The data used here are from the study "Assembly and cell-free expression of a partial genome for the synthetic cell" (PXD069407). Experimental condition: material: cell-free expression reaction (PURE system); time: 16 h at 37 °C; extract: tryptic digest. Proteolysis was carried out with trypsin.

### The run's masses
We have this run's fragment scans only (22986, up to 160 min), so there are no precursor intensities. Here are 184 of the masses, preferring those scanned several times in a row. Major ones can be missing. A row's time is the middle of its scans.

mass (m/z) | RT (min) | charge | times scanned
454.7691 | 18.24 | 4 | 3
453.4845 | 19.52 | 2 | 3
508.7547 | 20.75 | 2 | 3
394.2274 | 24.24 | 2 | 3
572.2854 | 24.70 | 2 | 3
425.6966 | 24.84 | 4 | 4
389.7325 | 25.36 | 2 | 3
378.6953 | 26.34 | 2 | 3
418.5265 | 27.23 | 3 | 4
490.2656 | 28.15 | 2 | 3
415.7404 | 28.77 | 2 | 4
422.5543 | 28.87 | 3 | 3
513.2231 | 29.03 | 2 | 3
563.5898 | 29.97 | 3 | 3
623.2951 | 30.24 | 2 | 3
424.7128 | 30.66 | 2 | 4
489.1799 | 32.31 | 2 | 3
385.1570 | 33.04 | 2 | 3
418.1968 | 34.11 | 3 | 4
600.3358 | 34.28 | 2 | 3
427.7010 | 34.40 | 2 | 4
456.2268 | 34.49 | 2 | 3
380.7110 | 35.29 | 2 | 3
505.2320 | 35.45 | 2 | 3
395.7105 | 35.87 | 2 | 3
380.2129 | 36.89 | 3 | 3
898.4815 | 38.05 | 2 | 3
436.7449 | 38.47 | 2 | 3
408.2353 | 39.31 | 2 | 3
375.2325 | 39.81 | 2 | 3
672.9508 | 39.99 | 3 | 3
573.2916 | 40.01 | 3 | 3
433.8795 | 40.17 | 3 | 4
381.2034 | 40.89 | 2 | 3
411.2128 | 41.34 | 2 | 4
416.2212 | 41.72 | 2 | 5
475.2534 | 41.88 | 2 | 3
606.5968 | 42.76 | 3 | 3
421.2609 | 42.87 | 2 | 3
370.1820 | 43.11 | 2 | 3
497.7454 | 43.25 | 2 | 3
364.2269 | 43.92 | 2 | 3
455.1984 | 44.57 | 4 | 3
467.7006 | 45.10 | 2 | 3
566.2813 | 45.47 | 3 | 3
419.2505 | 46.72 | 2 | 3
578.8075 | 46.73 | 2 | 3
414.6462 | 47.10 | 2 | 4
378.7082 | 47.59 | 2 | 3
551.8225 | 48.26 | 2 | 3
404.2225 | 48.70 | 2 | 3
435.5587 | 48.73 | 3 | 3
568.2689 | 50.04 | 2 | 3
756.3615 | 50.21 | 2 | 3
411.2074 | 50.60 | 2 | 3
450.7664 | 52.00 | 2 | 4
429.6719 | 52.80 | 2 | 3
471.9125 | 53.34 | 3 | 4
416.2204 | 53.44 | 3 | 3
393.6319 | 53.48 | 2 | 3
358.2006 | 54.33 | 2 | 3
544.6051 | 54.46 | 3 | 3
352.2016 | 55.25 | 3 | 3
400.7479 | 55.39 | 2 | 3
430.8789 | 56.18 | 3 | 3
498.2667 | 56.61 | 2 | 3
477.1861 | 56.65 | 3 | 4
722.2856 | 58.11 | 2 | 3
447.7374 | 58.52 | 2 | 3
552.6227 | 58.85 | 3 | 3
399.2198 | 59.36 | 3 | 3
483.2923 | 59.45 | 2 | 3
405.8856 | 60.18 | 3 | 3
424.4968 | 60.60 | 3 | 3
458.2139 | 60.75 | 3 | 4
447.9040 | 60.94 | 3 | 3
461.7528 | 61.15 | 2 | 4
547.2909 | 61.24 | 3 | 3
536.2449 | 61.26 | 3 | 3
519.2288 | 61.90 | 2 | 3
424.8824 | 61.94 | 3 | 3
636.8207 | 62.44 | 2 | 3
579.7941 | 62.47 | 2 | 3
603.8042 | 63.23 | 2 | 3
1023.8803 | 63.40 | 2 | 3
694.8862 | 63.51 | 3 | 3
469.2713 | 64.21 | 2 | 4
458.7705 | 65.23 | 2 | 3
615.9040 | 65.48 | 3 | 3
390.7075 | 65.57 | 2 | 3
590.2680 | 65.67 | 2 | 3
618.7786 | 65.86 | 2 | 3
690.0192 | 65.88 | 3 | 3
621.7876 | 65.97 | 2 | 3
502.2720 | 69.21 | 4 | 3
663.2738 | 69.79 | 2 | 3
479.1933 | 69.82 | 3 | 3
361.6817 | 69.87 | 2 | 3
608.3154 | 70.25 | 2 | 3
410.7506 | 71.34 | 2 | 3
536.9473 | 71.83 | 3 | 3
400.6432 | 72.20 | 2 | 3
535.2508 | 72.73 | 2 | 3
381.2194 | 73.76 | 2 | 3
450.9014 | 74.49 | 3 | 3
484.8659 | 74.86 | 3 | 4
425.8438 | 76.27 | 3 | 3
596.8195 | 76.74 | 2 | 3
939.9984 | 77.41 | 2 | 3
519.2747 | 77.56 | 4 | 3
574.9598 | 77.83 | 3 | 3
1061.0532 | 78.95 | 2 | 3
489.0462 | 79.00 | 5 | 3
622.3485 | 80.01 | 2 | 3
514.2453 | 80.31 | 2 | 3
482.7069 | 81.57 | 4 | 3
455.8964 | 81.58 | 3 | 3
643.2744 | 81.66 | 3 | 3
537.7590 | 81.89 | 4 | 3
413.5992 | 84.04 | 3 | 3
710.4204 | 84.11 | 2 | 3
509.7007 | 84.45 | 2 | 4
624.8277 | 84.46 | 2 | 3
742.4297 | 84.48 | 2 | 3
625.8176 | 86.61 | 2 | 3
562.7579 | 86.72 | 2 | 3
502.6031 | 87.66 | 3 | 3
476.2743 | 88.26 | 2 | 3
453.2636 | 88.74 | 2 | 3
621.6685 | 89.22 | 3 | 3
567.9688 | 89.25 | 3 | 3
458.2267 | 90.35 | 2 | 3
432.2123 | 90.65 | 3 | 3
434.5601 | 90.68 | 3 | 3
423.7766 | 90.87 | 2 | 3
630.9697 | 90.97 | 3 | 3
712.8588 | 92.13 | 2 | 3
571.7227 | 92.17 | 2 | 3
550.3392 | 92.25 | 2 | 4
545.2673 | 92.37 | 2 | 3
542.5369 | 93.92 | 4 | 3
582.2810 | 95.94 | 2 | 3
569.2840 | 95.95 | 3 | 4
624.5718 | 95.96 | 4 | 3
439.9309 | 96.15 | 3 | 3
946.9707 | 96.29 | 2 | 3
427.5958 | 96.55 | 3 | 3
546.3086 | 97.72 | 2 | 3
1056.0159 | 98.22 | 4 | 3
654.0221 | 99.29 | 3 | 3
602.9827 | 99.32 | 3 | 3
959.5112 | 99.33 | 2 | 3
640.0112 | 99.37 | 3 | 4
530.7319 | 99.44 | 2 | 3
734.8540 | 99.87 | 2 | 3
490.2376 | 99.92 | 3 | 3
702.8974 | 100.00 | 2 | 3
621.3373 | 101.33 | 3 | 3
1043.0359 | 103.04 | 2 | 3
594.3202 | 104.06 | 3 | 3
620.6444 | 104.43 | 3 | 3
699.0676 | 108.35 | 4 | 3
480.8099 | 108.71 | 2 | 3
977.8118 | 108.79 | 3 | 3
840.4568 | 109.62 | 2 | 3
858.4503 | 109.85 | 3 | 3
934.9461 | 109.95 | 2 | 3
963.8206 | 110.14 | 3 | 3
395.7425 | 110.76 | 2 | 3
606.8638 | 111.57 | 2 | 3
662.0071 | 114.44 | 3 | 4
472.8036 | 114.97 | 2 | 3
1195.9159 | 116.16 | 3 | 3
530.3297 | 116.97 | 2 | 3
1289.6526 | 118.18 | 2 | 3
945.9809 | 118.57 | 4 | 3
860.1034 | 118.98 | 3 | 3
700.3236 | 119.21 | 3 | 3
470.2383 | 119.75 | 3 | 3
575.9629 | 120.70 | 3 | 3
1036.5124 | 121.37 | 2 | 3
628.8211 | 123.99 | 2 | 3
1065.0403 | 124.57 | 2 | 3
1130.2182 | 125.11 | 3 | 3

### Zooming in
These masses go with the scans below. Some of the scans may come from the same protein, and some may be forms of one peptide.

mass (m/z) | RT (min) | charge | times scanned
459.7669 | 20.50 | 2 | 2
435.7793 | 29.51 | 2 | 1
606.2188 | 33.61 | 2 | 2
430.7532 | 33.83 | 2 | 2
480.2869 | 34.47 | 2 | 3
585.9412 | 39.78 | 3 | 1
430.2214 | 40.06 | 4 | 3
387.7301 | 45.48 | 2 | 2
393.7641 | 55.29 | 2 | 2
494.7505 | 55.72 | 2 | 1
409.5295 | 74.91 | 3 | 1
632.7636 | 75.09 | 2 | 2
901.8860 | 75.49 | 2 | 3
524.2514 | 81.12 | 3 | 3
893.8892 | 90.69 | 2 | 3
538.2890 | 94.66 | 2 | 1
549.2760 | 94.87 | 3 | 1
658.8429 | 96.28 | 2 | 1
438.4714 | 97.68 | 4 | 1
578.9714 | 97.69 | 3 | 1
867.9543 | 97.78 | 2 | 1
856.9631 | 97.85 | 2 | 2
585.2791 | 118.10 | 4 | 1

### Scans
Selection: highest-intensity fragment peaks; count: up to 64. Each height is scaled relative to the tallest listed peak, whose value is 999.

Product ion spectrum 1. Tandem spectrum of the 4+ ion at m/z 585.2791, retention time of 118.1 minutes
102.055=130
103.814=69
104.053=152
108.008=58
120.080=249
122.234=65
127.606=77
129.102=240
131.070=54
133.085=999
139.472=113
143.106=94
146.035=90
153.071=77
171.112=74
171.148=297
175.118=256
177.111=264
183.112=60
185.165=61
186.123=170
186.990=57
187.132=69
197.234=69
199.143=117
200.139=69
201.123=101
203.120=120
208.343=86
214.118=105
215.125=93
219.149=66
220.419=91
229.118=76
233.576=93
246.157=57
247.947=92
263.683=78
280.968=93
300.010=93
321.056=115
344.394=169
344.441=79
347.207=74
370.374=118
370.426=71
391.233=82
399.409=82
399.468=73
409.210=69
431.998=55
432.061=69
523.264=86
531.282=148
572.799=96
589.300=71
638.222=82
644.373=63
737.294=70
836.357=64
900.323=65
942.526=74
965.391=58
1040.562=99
Possible peptides:
1) VVNVGDVVEVMVLDIDEERR and an iron(III) ion in place of three protons (+52.911 Da), position not fixed by the fragments (uncertain, 40%)
Peak assignments: 171.148: a2; 175.118: y1; 104.053: imm(M); 102.055: imm(E); 199.143: b2; 572.799: y9^2; 523.264: y8^2; 589.300: y4; 409.210: y6^2

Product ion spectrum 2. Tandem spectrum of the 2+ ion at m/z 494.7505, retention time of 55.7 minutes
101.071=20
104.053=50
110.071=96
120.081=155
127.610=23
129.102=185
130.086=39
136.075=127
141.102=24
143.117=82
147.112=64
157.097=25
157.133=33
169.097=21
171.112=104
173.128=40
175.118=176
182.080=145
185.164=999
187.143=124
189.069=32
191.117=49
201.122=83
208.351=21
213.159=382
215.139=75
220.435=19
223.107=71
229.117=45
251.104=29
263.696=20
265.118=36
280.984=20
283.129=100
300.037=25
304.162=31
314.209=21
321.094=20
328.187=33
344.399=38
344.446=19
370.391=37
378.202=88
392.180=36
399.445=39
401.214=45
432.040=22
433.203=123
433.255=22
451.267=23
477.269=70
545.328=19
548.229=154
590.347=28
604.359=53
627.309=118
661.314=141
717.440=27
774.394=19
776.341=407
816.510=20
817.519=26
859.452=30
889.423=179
Possible peptides:
1) VLDIDEER (secure, 99%)
Peak assignments: 185.164: a2; 776.341: y6; 213.159: b2; 889.423: y7; 175.118: y1; 548.229: y4; 661.314: y5; 433.203: y3; 201.122: LD-CO internal; 229.117: LD internal; 328.187: b3; 304.162: y2

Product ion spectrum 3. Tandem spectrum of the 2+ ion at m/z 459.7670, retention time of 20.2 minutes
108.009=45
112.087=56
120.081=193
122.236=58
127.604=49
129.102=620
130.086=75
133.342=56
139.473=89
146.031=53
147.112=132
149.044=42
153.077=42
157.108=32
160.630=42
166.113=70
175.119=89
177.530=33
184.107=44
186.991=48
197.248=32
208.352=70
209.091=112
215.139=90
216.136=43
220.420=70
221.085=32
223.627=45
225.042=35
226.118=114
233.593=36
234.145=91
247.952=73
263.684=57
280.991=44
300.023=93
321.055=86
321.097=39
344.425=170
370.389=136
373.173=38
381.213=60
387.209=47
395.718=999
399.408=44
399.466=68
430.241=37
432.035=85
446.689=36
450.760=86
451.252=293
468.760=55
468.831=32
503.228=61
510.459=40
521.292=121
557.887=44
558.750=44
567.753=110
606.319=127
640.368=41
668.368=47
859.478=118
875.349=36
Possible peptides:
1) RRPQFSK (secure, 99%)
Peak assignments: 129.102: y1-H2O; 451.252: precursor-NH3^2; 120.081: imm(F); 147.112: y1; 606.319: y5; 521.292: b4-NH3; 234.145: y2; 450.760: precursor-H2O^2; 130.086: y1-NH3; 381.213: y3; 112.087: imm(R-NH3); 668.368: b5-NH3; 216.136: y2-H2O

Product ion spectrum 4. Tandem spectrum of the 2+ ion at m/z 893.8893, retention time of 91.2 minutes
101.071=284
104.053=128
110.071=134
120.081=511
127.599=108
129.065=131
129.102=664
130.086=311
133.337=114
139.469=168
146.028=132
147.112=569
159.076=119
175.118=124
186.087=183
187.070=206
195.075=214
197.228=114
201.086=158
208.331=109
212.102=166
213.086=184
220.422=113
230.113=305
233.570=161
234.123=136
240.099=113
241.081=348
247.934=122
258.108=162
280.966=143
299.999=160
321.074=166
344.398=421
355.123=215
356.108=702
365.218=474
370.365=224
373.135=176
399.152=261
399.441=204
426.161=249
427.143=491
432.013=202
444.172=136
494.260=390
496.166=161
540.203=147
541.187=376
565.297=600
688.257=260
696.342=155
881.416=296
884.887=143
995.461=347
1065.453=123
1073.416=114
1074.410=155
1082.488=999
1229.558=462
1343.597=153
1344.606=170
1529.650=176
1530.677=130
Possible peptides:
1) QEDANFSNNAMAEAFK (secure, 99%)
Peak assignments: 1082.488: y10; 356.108: b3-NH3; 129.102: y1-H2O; 565.297: y5; 147.112: y1; 120.081: imm(F); 427.143: b4-NH3; 365.218: y3; 1229.558: y11; 494.260: y4; 541.187: b5-NH3; 241.081: b2-NH3; 995.461: y9; 130.086: y1-NH3; 230.113: a2; 881.416: y8; 101.071: a1; 688.257: b6-NH3; 426.161: b4-H2O; 355.123: b3-H2O; 187.070: DA internal; 186.087: AN internal; 373.135: b3; 1344.606: y12+i; 258.108: b2; 201.086: AE internal; 1074.410: b10-NH3; 696.342: y6; 1343.597: y12; 540.203: b5-H2O; 884.887: precursor-H2O^2; 444.172: b4; 104.053: imm(M); 159.076: DA-CO internal; 240.099: b2-H2O

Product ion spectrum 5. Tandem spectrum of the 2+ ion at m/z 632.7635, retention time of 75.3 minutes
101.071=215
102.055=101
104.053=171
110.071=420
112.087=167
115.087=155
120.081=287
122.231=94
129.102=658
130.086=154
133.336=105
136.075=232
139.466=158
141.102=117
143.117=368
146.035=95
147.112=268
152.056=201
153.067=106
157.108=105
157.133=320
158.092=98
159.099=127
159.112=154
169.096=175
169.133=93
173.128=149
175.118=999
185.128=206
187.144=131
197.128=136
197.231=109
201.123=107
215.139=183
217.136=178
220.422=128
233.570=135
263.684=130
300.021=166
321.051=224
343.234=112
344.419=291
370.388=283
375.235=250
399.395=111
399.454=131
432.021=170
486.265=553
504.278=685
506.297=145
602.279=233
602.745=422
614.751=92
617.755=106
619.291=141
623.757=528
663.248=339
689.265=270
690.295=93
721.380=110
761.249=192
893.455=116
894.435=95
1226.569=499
Possible peptides:
1) ALMEYDESLR with a calcium ion in place of two protons (+37.947 Da); the site is not settled (uncertain, 40%)
Peak assignments: 175.118: y1; 504.278: y4; 486.265: y4-H2O; 623.757: precursor-H2O^2; 157.133: a2; 375.235: y3; 602.279: y5-NH3; 136.075: imm(Y); 185.128: b2; 761.249: b6; 104.053: imm(M); 112.087: imm(R-NH3); 157.108: y1-H2O; 102.055: imm(E); 158.092: y1-NH3

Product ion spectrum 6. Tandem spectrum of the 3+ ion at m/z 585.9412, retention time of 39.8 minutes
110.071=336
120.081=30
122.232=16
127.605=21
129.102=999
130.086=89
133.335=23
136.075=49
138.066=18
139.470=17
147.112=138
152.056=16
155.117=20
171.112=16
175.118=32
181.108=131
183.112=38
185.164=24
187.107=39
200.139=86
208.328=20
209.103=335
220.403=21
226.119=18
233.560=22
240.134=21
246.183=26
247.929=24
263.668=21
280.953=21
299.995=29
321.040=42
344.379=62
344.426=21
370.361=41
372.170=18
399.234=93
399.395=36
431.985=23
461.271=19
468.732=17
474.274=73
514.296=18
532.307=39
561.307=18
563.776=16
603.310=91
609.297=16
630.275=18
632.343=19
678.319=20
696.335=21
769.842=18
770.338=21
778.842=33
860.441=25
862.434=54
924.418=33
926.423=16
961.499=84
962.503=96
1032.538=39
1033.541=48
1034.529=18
Possible peptides:
1) AKDEADEKDAIATVNK with a calcium ion in place of two protons (+37.947 Da); the site is not settled (uncertain, 40%)
Peak assignments: 129.102: y1-H2O; 147.112: y1; 130.086: y1-NH3; 200.139: b2; 532.307: y5; 183.112: b2-NH3; 778.842: y14^2; 770.338: y14-NH3^2; 461.271: y4; 514.296: y5-H2O; 630.275: b6; 769.842: y14-H2O^2; 563.776: y10^2

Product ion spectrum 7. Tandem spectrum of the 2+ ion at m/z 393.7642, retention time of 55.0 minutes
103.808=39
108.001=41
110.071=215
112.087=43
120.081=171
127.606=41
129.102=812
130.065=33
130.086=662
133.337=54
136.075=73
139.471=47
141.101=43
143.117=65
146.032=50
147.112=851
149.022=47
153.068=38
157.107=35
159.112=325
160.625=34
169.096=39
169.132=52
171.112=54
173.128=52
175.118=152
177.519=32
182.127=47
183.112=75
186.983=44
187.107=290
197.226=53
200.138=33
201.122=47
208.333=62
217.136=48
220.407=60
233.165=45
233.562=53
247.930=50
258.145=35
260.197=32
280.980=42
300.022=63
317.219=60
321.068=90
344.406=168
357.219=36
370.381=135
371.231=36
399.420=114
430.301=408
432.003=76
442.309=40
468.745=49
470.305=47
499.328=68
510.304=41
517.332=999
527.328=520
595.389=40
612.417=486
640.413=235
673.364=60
Possible peptides:
1) RISLGLK (secure, 99%)
Peak assignments: 517.332: y5; 147.112: y1; 129.102: y1-H2O; 130.086: y1-NH3; 527.328: b5; 612.417: a6; 430.301: y4; 640.413: b6; 183.112: IS-H2O internal; 499.328: y5-H2O; 143.117: LG-CO internal; 317.219: y3; 171.112: LG internal; 173.128: IS-CO internal; 201.122: IS internal; 470.305: b4; 112.087: imm(R-NH3); 510.304: b5-NH3; 442.309: a4; 357.219: b3; 258.145: SLG internal; 260.197: y2

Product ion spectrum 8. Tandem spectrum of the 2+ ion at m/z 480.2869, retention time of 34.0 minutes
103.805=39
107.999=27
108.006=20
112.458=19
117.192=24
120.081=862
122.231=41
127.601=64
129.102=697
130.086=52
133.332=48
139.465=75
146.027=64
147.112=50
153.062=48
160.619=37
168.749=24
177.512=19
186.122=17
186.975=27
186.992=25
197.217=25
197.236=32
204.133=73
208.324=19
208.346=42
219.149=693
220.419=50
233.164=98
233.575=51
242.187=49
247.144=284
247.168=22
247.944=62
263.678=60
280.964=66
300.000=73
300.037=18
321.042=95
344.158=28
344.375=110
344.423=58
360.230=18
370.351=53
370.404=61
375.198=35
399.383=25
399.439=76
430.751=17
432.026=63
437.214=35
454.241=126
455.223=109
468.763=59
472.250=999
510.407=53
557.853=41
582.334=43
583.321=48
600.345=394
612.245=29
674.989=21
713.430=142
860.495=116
Possible peptides:
1) VFIKPGNGK (secure, 99%)
Peak assignments: 472.250: y5; 120.081: imm(F); 129.102: y1-H2O; 219.149: a2; 600.345: y6; 247.144: b2; 713.430: y7; 860.495: y8; 455.223: y5-NH3; 204.133: y2; 130.086: y1-NH3; 147.112: y1; 242.187: IK internal; 583.321: y6-NH3; 375.198: y4; 360.230: b3; 186.122: y2-H2O; 430.751: y8^2

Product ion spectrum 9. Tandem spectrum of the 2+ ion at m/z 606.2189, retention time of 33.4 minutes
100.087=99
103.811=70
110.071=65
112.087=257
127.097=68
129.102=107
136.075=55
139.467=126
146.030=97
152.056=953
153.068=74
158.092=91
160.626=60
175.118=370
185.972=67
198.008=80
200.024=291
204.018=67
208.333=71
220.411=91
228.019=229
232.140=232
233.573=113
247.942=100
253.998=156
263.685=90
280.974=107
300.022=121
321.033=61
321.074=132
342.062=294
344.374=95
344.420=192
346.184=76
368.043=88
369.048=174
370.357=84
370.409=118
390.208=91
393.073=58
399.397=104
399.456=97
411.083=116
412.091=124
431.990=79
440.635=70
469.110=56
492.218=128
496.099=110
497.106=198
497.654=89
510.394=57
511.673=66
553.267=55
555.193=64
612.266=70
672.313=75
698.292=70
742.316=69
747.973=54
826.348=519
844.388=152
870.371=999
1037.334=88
Possible peptides:
1) AENQYYGTGR + an iron(III) ion in place of three protons (+52.911 Da) (site open) (probable, 90%)
Peak assignments: 175.118: y1; 112.087: imm(R-NH3); 232.140: y2; 253.998: b2; 844.388: y7; 496.099: b4; 158.092: y1-NH3; 390.208: y4; 368.043: b3; 1037.334: b9; 553.267: y5; 136.075: imm(Y)

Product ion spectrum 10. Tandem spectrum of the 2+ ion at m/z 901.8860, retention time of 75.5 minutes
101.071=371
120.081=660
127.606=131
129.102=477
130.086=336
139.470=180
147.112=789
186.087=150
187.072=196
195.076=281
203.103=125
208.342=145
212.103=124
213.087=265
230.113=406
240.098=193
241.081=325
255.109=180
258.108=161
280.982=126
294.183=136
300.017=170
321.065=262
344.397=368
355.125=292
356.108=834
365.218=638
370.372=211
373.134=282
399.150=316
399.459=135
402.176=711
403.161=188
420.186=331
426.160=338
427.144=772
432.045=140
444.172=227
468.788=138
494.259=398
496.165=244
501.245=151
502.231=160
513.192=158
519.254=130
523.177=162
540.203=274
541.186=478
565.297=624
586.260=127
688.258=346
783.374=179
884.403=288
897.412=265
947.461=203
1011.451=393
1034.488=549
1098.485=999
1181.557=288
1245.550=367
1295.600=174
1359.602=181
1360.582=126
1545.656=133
Against scan 4, this peptide measures about 15.99 Da heavier. Recurring here: that scan's b2, b3, b4, y1, y3, y4 and y5. Moved by the same mass: that scan's y8 to 897.412, y9 to 1011.451, y10 to 1098.485, y11 to 1245.550, y12 to 1359.602.
Possible peptides:
1) QEDANFSNNAM(+15.99)AEAFK (secure, 99%)
Peak assignments: 1098.485: y10; 356.108: b3-NH3; 147.112: y1; 427.144: b4-NH3; 120.081: imm(F); 365.218: y3; 565.297: y5; 1034.488: y10-CH4SO; 541.186: b5-NH3; 129.102: y1-H2O; 230.113: a2; 494.259: y4; 1011.451: y9; 101.071: a1; 1245.550: y11; 688.258: b6-NH3; 426.160: b4-H2O; 130.086: y1-NH3; 420.186: ANFS internal; 241.081: b2-NH3; 355.125: b3-H2O; 1181.557: y11-CH4SO; 373.134: b3; 540.203: b5-H2O; 897.412: y8; 444.172: b4; 947.461: y9-CH4SO; 187.072: DA internal; 240.098: b2-H2O; 1359.602: y12; 783.374: y7; 1295.600: y12-CH4SO; 258.108: b2; 186.087: AN internal; 294.183: y2; 1545.656: y14

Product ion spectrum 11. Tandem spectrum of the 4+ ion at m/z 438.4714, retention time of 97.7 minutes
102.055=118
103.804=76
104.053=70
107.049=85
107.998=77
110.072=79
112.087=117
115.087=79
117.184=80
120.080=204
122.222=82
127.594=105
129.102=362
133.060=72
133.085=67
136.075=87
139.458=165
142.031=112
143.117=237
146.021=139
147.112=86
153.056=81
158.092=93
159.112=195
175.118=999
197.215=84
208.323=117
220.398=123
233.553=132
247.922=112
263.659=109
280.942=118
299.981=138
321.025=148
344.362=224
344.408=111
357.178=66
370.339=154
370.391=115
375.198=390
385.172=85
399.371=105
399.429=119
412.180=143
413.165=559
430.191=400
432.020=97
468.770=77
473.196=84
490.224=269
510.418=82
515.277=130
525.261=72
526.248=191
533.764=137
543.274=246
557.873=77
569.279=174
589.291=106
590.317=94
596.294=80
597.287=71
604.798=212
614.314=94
Possible peptides: no peptide assigned

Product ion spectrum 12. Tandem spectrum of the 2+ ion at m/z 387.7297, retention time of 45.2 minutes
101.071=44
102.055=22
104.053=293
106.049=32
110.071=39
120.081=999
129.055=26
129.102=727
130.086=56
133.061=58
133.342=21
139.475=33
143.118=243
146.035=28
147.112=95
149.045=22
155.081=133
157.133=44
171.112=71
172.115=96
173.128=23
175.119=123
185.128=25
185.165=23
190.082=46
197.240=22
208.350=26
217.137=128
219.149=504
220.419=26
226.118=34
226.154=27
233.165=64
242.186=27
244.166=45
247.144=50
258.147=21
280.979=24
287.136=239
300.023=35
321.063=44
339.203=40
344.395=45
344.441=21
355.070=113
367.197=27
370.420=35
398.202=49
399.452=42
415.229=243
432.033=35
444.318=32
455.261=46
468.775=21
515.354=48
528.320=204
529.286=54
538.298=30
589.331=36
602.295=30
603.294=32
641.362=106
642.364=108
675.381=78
Relative to scan 8, this peptide measures about 185.11 Da lighter. Recurring here: that scan's b2. Moved by the same mass: that scan's y4 to 190.082 (y2 here), y5 to 287.136 (y3 here), y6 to 415.229 (y4 here), y7 to 528.320 (y5 here), y8 to 675.381 (y6 here).
Possible peptides:
1) VFIKPGN (secure, 99%)
Peak assignments: 120.081: imm(F); 219.149: a2; 415.229: y4; 287.136: y3; 528.320: y5; 155.081: PG internal; 675.381: y6; 133.061: y1; 247.144: b2; 398.202: y4-NH3; 190.082: y2; 226.154: KP internal; 242.186: IK internal

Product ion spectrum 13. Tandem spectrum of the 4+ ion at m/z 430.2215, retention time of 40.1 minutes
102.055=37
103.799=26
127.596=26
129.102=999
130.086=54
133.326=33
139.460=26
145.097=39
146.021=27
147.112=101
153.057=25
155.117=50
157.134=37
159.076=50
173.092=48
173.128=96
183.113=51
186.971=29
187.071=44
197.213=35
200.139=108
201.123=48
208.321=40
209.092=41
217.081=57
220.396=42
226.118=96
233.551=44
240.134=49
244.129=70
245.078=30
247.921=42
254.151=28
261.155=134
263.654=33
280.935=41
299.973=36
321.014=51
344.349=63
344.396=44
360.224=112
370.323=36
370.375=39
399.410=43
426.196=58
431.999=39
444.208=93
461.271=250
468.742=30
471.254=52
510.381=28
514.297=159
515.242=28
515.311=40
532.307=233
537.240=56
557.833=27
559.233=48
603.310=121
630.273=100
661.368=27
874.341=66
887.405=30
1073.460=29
Possible peptides:
1) AKDEADEKDAIATVNK (secure, 99%)
Peak assignments: 129.102: y1-H2O; 461.271: y4; 532.307: y5; 514.297: y5-H2O; 261.155: y2; 360.224: y3; 200.139: b2; 147.112: y1; 630.273: b6; 444.208: b4; 244.129: y2-NH3; 426.196: b4-H2O; 537.240: b10^2; 130.086: y1-NH3; 183.113: b2-NH3; 102.055: imm(E); 887.405: b8; 515.242: b5

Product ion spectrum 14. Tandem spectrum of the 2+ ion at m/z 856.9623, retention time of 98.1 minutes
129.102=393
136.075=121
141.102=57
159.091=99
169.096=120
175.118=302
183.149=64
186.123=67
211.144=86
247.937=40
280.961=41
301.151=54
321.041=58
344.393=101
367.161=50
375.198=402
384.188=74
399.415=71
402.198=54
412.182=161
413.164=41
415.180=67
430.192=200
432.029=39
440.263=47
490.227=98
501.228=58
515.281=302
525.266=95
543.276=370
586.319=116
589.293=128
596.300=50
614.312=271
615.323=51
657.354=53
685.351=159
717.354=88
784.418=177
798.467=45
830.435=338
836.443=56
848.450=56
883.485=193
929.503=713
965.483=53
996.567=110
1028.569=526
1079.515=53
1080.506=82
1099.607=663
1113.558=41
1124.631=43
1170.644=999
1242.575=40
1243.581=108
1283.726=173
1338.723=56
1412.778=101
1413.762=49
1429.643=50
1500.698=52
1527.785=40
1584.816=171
Possible peptides:
1) KGDEIAAVVLQVDAER (secure, 99%)
Peak assignments: 1170.644: y11; 929.503: y8; 1099.607: y10; 1028.569: y9; 375.198: y3; 543.276: b5; 830.435: y7; 515.281: a5; 175.118: y1; 614.312: b6; 430.192: b4; 883.485: b9; 784.418: b8; 1283.726: y12; 1584.816: y15; 412.182: b4-H2O; 685.351: b7; 589.293: y5; 169.096: b2-NH3; 586.319: a6; 996.567: b10; 1412.778: y13; 490.227: y4; 525.266: b5-H2O; 717.354: y6; 186.123: b2; 415.180: GDEI internal; 1338.723: b13; 848.450: precursor-NH3^2; 402.198: a4; 301.151: b3; 657.354: a7; 596.300: b6-H2O; 1124.631: b11; 413.164: b4-NH3; 1527.785: y14

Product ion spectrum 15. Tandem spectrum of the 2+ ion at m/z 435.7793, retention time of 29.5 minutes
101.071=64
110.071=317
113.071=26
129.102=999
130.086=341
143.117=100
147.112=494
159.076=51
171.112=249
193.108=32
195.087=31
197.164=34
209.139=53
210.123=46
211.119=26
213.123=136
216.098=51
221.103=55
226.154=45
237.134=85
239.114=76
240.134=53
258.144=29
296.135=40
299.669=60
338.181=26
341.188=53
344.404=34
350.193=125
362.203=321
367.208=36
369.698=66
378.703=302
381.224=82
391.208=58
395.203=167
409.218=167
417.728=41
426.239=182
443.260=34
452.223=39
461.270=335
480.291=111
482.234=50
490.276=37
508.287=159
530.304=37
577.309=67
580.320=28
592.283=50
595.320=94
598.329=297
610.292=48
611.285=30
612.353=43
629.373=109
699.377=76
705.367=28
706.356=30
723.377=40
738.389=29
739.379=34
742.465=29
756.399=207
Possible peptides: no peptide assigned

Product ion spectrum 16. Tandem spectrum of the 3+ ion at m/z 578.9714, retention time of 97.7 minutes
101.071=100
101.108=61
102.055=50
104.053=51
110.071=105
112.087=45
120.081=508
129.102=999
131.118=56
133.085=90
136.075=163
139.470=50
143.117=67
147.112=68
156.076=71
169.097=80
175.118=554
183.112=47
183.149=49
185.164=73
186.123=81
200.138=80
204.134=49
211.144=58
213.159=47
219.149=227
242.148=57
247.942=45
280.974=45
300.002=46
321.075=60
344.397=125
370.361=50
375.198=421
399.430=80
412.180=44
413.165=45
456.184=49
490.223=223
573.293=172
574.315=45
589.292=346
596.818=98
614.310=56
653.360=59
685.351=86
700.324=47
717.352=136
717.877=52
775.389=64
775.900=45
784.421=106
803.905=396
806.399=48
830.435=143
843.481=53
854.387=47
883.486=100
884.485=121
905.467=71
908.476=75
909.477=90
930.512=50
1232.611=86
Possible peptides: unassigned

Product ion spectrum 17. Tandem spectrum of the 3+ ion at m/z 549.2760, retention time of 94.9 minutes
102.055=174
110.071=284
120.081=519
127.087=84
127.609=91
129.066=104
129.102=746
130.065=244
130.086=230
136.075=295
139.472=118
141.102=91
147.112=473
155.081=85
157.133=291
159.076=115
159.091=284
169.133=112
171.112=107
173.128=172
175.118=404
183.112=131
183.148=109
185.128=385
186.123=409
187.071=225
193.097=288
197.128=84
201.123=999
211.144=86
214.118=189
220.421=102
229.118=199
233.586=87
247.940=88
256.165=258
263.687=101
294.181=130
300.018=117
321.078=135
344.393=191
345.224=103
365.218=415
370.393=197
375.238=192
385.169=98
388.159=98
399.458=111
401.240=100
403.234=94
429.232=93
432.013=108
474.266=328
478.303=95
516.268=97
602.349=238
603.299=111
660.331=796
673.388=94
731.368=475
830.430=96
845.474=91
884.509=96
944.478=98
Possible peptides:
1) LSDISWNVAGEEAVR (secure, 99%)
Peak assignments: 201.123: b2; 660.331: y6; 731.368: y7; 175.118: y1; 474.266: y4; 159.091: imm(W); 102.055: imm(E); 173.128: a2; 183.112: b2-H2O; 345.224: y3; 401.240: a4; 944.478: y9; 388.159: SWN internal; 516.268: b5; 830.430: y8; 429.232: b4

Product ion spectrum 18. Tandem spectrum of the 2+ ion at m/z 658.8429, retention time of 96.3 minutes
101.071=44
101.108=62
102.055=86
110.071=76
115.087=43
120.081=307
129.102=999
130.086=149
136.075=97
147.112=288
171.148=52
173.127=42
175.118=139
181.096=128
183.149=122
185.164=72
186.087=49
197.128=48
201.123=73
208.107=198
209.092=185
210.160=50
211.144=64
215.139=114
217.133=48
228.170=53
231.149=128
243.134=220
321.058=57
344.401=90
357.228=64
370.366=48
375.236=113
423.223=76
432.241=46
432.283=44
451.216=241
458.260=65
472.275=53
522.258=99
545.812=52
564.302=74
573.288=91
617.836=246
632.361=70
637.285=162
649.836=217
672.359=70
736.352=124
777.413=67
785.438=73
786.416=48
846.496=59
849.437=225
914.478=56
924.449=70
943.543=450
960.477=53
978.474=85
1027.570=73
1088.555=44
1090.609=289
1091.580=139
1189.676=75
Possible peptides:
1) QPLELVDM(+15.99)VEK (secure, 99%)
Peak assignments: 129.102: y1-H2O; 147.112: y1; 451.216: b4-NH3; 849.437: y7; 649.836: precursor-H2O^2; 208.107: b2-H2O; 209.092: b2-NH3; 637.285: y5; 130.086: y1-NH3; 736.352: y6; 522.258: y4; 573.288: y5-CH4SO; 102.055: imm(E); 978.474: y8; 564.302: b5-NH3; 1027.570: y9-CH4SO; 785.438: y7-CH4SO; 672.359: y6-CH4SO; 924.449: b8-H2O; 777.413: b7-H2O; 458.260: y4-CH4SO; 101.108: imm(K); 914.478: y8-CH4SO; 960.477: y8-H2O; 101.071: a1
Probably co-isolated: KVFPTLSLGLDK, charge 2, m/z 659.39; its peaks: 228.170: b2; 375.236: b3; 432.241: y4; 632.361: y6; 846.496: y8; 943.543: y9; 1090.609: y10; 1189.676: y11

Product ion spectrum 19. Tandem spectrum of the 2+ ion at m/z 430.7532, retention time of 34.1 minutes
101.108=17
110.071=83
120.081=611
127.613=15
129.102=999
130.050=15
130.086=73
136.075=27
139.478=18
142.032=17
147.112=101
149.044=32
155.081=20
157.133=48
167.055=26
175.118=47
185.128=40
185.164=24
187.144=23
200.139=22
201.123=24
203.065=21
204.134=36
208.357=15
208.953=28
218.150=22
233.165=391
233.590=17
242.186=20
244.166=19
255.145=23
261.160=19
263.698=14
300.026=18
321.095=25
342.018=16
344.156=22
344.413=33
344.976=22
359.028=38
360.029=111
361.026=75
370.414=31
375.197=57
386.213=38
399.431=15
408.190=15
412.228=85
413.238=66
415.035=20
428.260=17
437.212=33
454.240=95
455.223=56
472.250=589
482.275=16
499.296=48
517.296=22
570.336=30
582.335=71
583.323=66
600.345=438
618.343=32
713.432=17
Against scan 8, this peptide measures about 99.07 Da lighter. Shared peaks include that scan's y1, y2, y4, y5, y6 and y7. Moved by the same mass: scan 8's b3 to 261.160 (b2 here).
Possible peptides:
1) FIKPGNGK (secure, 99%)
Peak assignments: 129.102: y1-H2O; 120.081: imm(F); 472.250: y5; 600.345: y6; 233.165: a2; 147.112: y1; 130.086: y1-NH3; 583.323: y6-NH3; 375.197: y4; 455.223: y5-NH3; 204.134: y2; 155.081: PG internal; 242.186: IK internal; 261.160: b2; 101.108: imm(K); 713.432: y7

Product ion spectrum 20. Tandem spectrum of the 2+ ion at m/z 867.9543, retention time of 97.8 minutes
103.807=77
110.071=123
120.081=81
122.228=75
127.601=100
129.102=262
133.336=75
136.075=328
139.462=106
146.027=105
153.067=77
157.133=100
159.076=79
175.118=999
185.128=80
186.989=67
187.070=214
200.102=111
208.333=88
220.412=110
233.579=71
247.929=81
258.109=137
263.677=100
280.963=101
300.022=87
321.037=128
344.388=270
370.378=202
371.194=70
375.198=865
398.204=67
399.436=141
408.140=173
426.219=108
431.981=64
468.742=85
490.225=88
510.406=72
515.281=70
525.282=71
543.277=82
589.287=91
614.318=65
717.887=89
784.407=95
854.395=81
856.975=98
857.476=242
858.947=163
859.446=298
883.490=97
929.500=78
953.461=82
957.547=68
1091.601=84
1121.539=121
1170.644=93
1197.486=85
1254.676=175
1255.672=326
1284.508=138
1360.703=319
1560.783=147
Possible peptides: unknown

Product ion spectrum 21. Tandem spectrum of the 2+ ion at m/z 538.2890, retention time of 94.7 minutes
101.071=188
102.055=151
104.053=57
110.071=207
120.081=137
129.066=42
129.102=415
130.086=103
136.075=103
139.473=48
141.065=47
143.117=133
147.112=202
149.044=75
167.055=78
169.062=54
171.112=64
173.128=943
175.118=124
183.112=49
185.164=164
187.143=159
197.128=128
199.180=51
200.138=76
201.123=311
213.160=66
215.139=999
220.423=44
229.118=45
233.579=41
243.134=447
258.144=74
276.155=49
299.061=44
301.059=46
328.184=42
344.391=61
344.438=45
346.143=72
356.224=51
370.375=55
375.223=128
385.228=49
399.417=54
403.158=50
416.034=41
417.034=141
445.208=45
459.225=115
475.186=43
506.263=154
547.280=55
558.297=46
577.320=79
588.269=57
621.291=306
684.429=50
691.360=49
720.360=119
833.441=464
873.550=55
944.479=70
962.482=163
Possible peptides:
1) LELVDMVEK (secure, 99%)
Peak assignments: 215.139: a2; 833.441: y7; 243.134: b2; 129.102: y1-H2O; 621.291: y5; 147.112: y1; 962.482: y8; 506.263: y4; 102.055: imm(E); 375.223: y3; 720.360: y6; 459.225: LVDM internal; 130.086: y1-NH3; 258.144: y2-H2O; 346.143: VDM internal; 944.479: y8-H2O; 104.053: imm(M); 276.155: y2; 445.208: VDMV internal; 475.186: DMVE internal; 328.184: LVD internal

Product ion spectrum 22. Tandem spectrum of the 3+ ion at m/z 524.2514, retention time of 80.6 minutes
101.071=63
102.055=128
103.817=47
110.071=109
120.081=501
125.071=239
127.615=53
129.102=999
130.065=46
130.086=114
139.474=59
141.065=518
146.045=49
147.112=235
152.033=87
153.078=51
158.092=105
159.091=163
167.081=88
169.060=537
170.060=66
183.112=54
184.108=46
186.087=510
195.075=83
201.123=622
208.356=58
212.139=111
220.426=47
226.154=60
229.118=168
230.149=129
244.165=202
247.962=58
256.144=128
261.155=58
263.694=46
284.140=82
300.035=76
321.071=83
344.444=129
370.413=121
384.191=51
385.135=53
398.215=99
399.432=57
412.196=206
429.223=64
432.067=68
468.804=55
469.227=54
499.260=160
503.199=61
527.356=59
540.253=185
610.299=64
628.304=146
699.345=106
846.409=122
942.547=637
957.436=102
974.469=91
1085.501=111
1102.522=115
Possible peptides:
1) ANPWQQFAETHNK (secure, 99%)
Peak assignments: 129.102: y1-H2O; 169.060: b2-NH3; 186.087: b2; 120.081: imm(F); 147.112: y1; 412.196: PWQ internal; 540.253: PWQQ internal; 159.091: imm(W); 499.260: y4; 628.304: y5; 102.055: imm(E); 846.409: y7; 1102.522: y9; 130.086: y1-NH3; 1085.501: y9-NH3; 110.071: imm(H); 699.345: y6; 158.092: a2; 957.436: y8-NH3; 398.215: y3; 974.469: y8; 610.299: y5-H2O; 101.071: imm(Q); 261.155: y2; 469.227: b4

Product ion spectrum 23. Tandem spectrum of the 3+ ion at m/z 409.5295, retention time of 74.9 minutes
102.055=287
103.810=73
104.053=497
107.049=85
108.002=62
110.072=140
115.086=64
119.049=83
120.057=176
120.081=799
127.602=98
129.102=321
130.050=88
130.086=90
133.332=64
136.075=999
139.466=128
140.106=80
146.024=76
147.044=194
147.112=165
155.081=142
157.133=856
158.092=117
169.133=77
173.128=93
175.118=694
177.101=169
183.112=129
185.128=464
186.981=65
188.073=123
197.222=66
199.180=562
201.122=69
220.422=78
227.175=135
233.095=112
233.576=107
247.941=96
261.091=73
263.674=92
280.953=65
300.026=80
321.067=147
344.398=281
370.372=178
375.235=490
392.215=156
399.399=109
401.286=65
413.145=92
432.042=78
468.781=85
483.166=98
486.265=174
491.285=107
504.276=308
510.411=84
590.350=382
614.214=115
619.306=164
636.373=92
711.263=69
Possible peptides:
1) ALMEYDESLR (secure, 99%)
Peak assignments: 136.075: imm(Y); 157.133: a2; 175.118: y1; 104.053: imm(M); 375.235: y3; 185.128: b2; 504.276: y4; 102.055: imm(E); 486.265: y4-H2O; 619.306: y5; 158.092: y1-NH3

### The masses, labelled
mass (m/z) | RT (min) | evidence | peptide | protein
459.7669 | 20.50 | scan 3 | RRPQFSK | rpsI
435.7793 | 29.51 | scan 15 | unknown | -
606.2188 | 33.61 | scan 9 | AENQYYGTGR with an iron(III) ion in place of three protons (+52.911 Da); the site is not settled | rpsI
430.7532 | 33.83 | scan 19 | FIKPGNGK | rpsI
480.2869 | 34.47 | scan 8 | VFIKPGNGK | rpsI
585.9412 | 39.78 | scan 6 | AKDEADEKDAIATVNK, carrying a calcium ion in place of two protons (+37.947 Da) at an undetermined site (only a guess) | rpsA, if the peptide is right
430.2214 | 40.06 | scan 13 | AKDEADEKDAIATVNK | rpsA
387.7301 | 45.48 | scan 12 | VFIKPGN | rpsI
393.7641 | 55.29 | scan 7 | RISLGLK | rpsA
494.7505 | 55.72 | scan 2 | VLDIDEER | rpsA
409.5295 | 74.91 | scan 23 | ALMEYDESLR | rpsI
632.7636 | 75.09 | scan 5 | ALMEYDESLR, carrying a calcium ion in place of two protons (+37.947 Da) at an undetermined site (only a guess) | rpsI, if the peptide is right
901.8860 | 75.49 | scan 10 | QEDANFSNNAM(+15.99)AEAFK | rpsA
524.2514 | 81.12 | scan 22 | ANPWQQFAETHNK | rpsA
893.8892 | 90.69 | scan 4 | QEDANFSNNAMAEAFK | rpsA
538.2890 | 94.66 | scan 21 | LELVDMVEK | rpsI
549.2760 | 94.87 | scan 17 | LSDISWNVAGEEAVR | rpsA
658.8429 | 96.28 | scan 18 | QPLELVDM(+15.99)VEK | rpsI
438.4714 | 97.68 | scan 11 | unknown | -
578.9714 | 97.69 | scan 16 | unknown | -
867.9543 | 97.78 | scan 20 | unknown | -
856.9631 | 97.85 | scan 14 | KGDEIAAVVLQVDAER | rpsA
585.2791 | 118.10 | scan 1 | VVNVGDVVEVMVLDIDEERR plus an iron(III) ion in place of three protons (+52.911 Da), site not determined (only a guess) | rpsA, if the peptide is right

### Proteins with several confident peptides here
- Scans 2, 4, 7, 10, 13, 14, 17 and 22: 7 peptides of Small ribosomal subunit protein bS1 (rpsA, P0AG69, Escherichia coli). These scans cover residues 332-339, 341-347, 351-363, 393-407, 411-426 and 521-552 of its 557 residues. Scans 1 and 6 may belong here too.
- Scans 3, 8, 9, 12, 18, 19, 21 and 23: 8 peptides of Small ribosomal subunit protein uS9 (rpsI, P0A7X5, Escherichia coli). These scans cover residues 2-11, 19-27, 50-60, 86-95 and 123-129 of its 130 residues. Scan 5 may belong here too.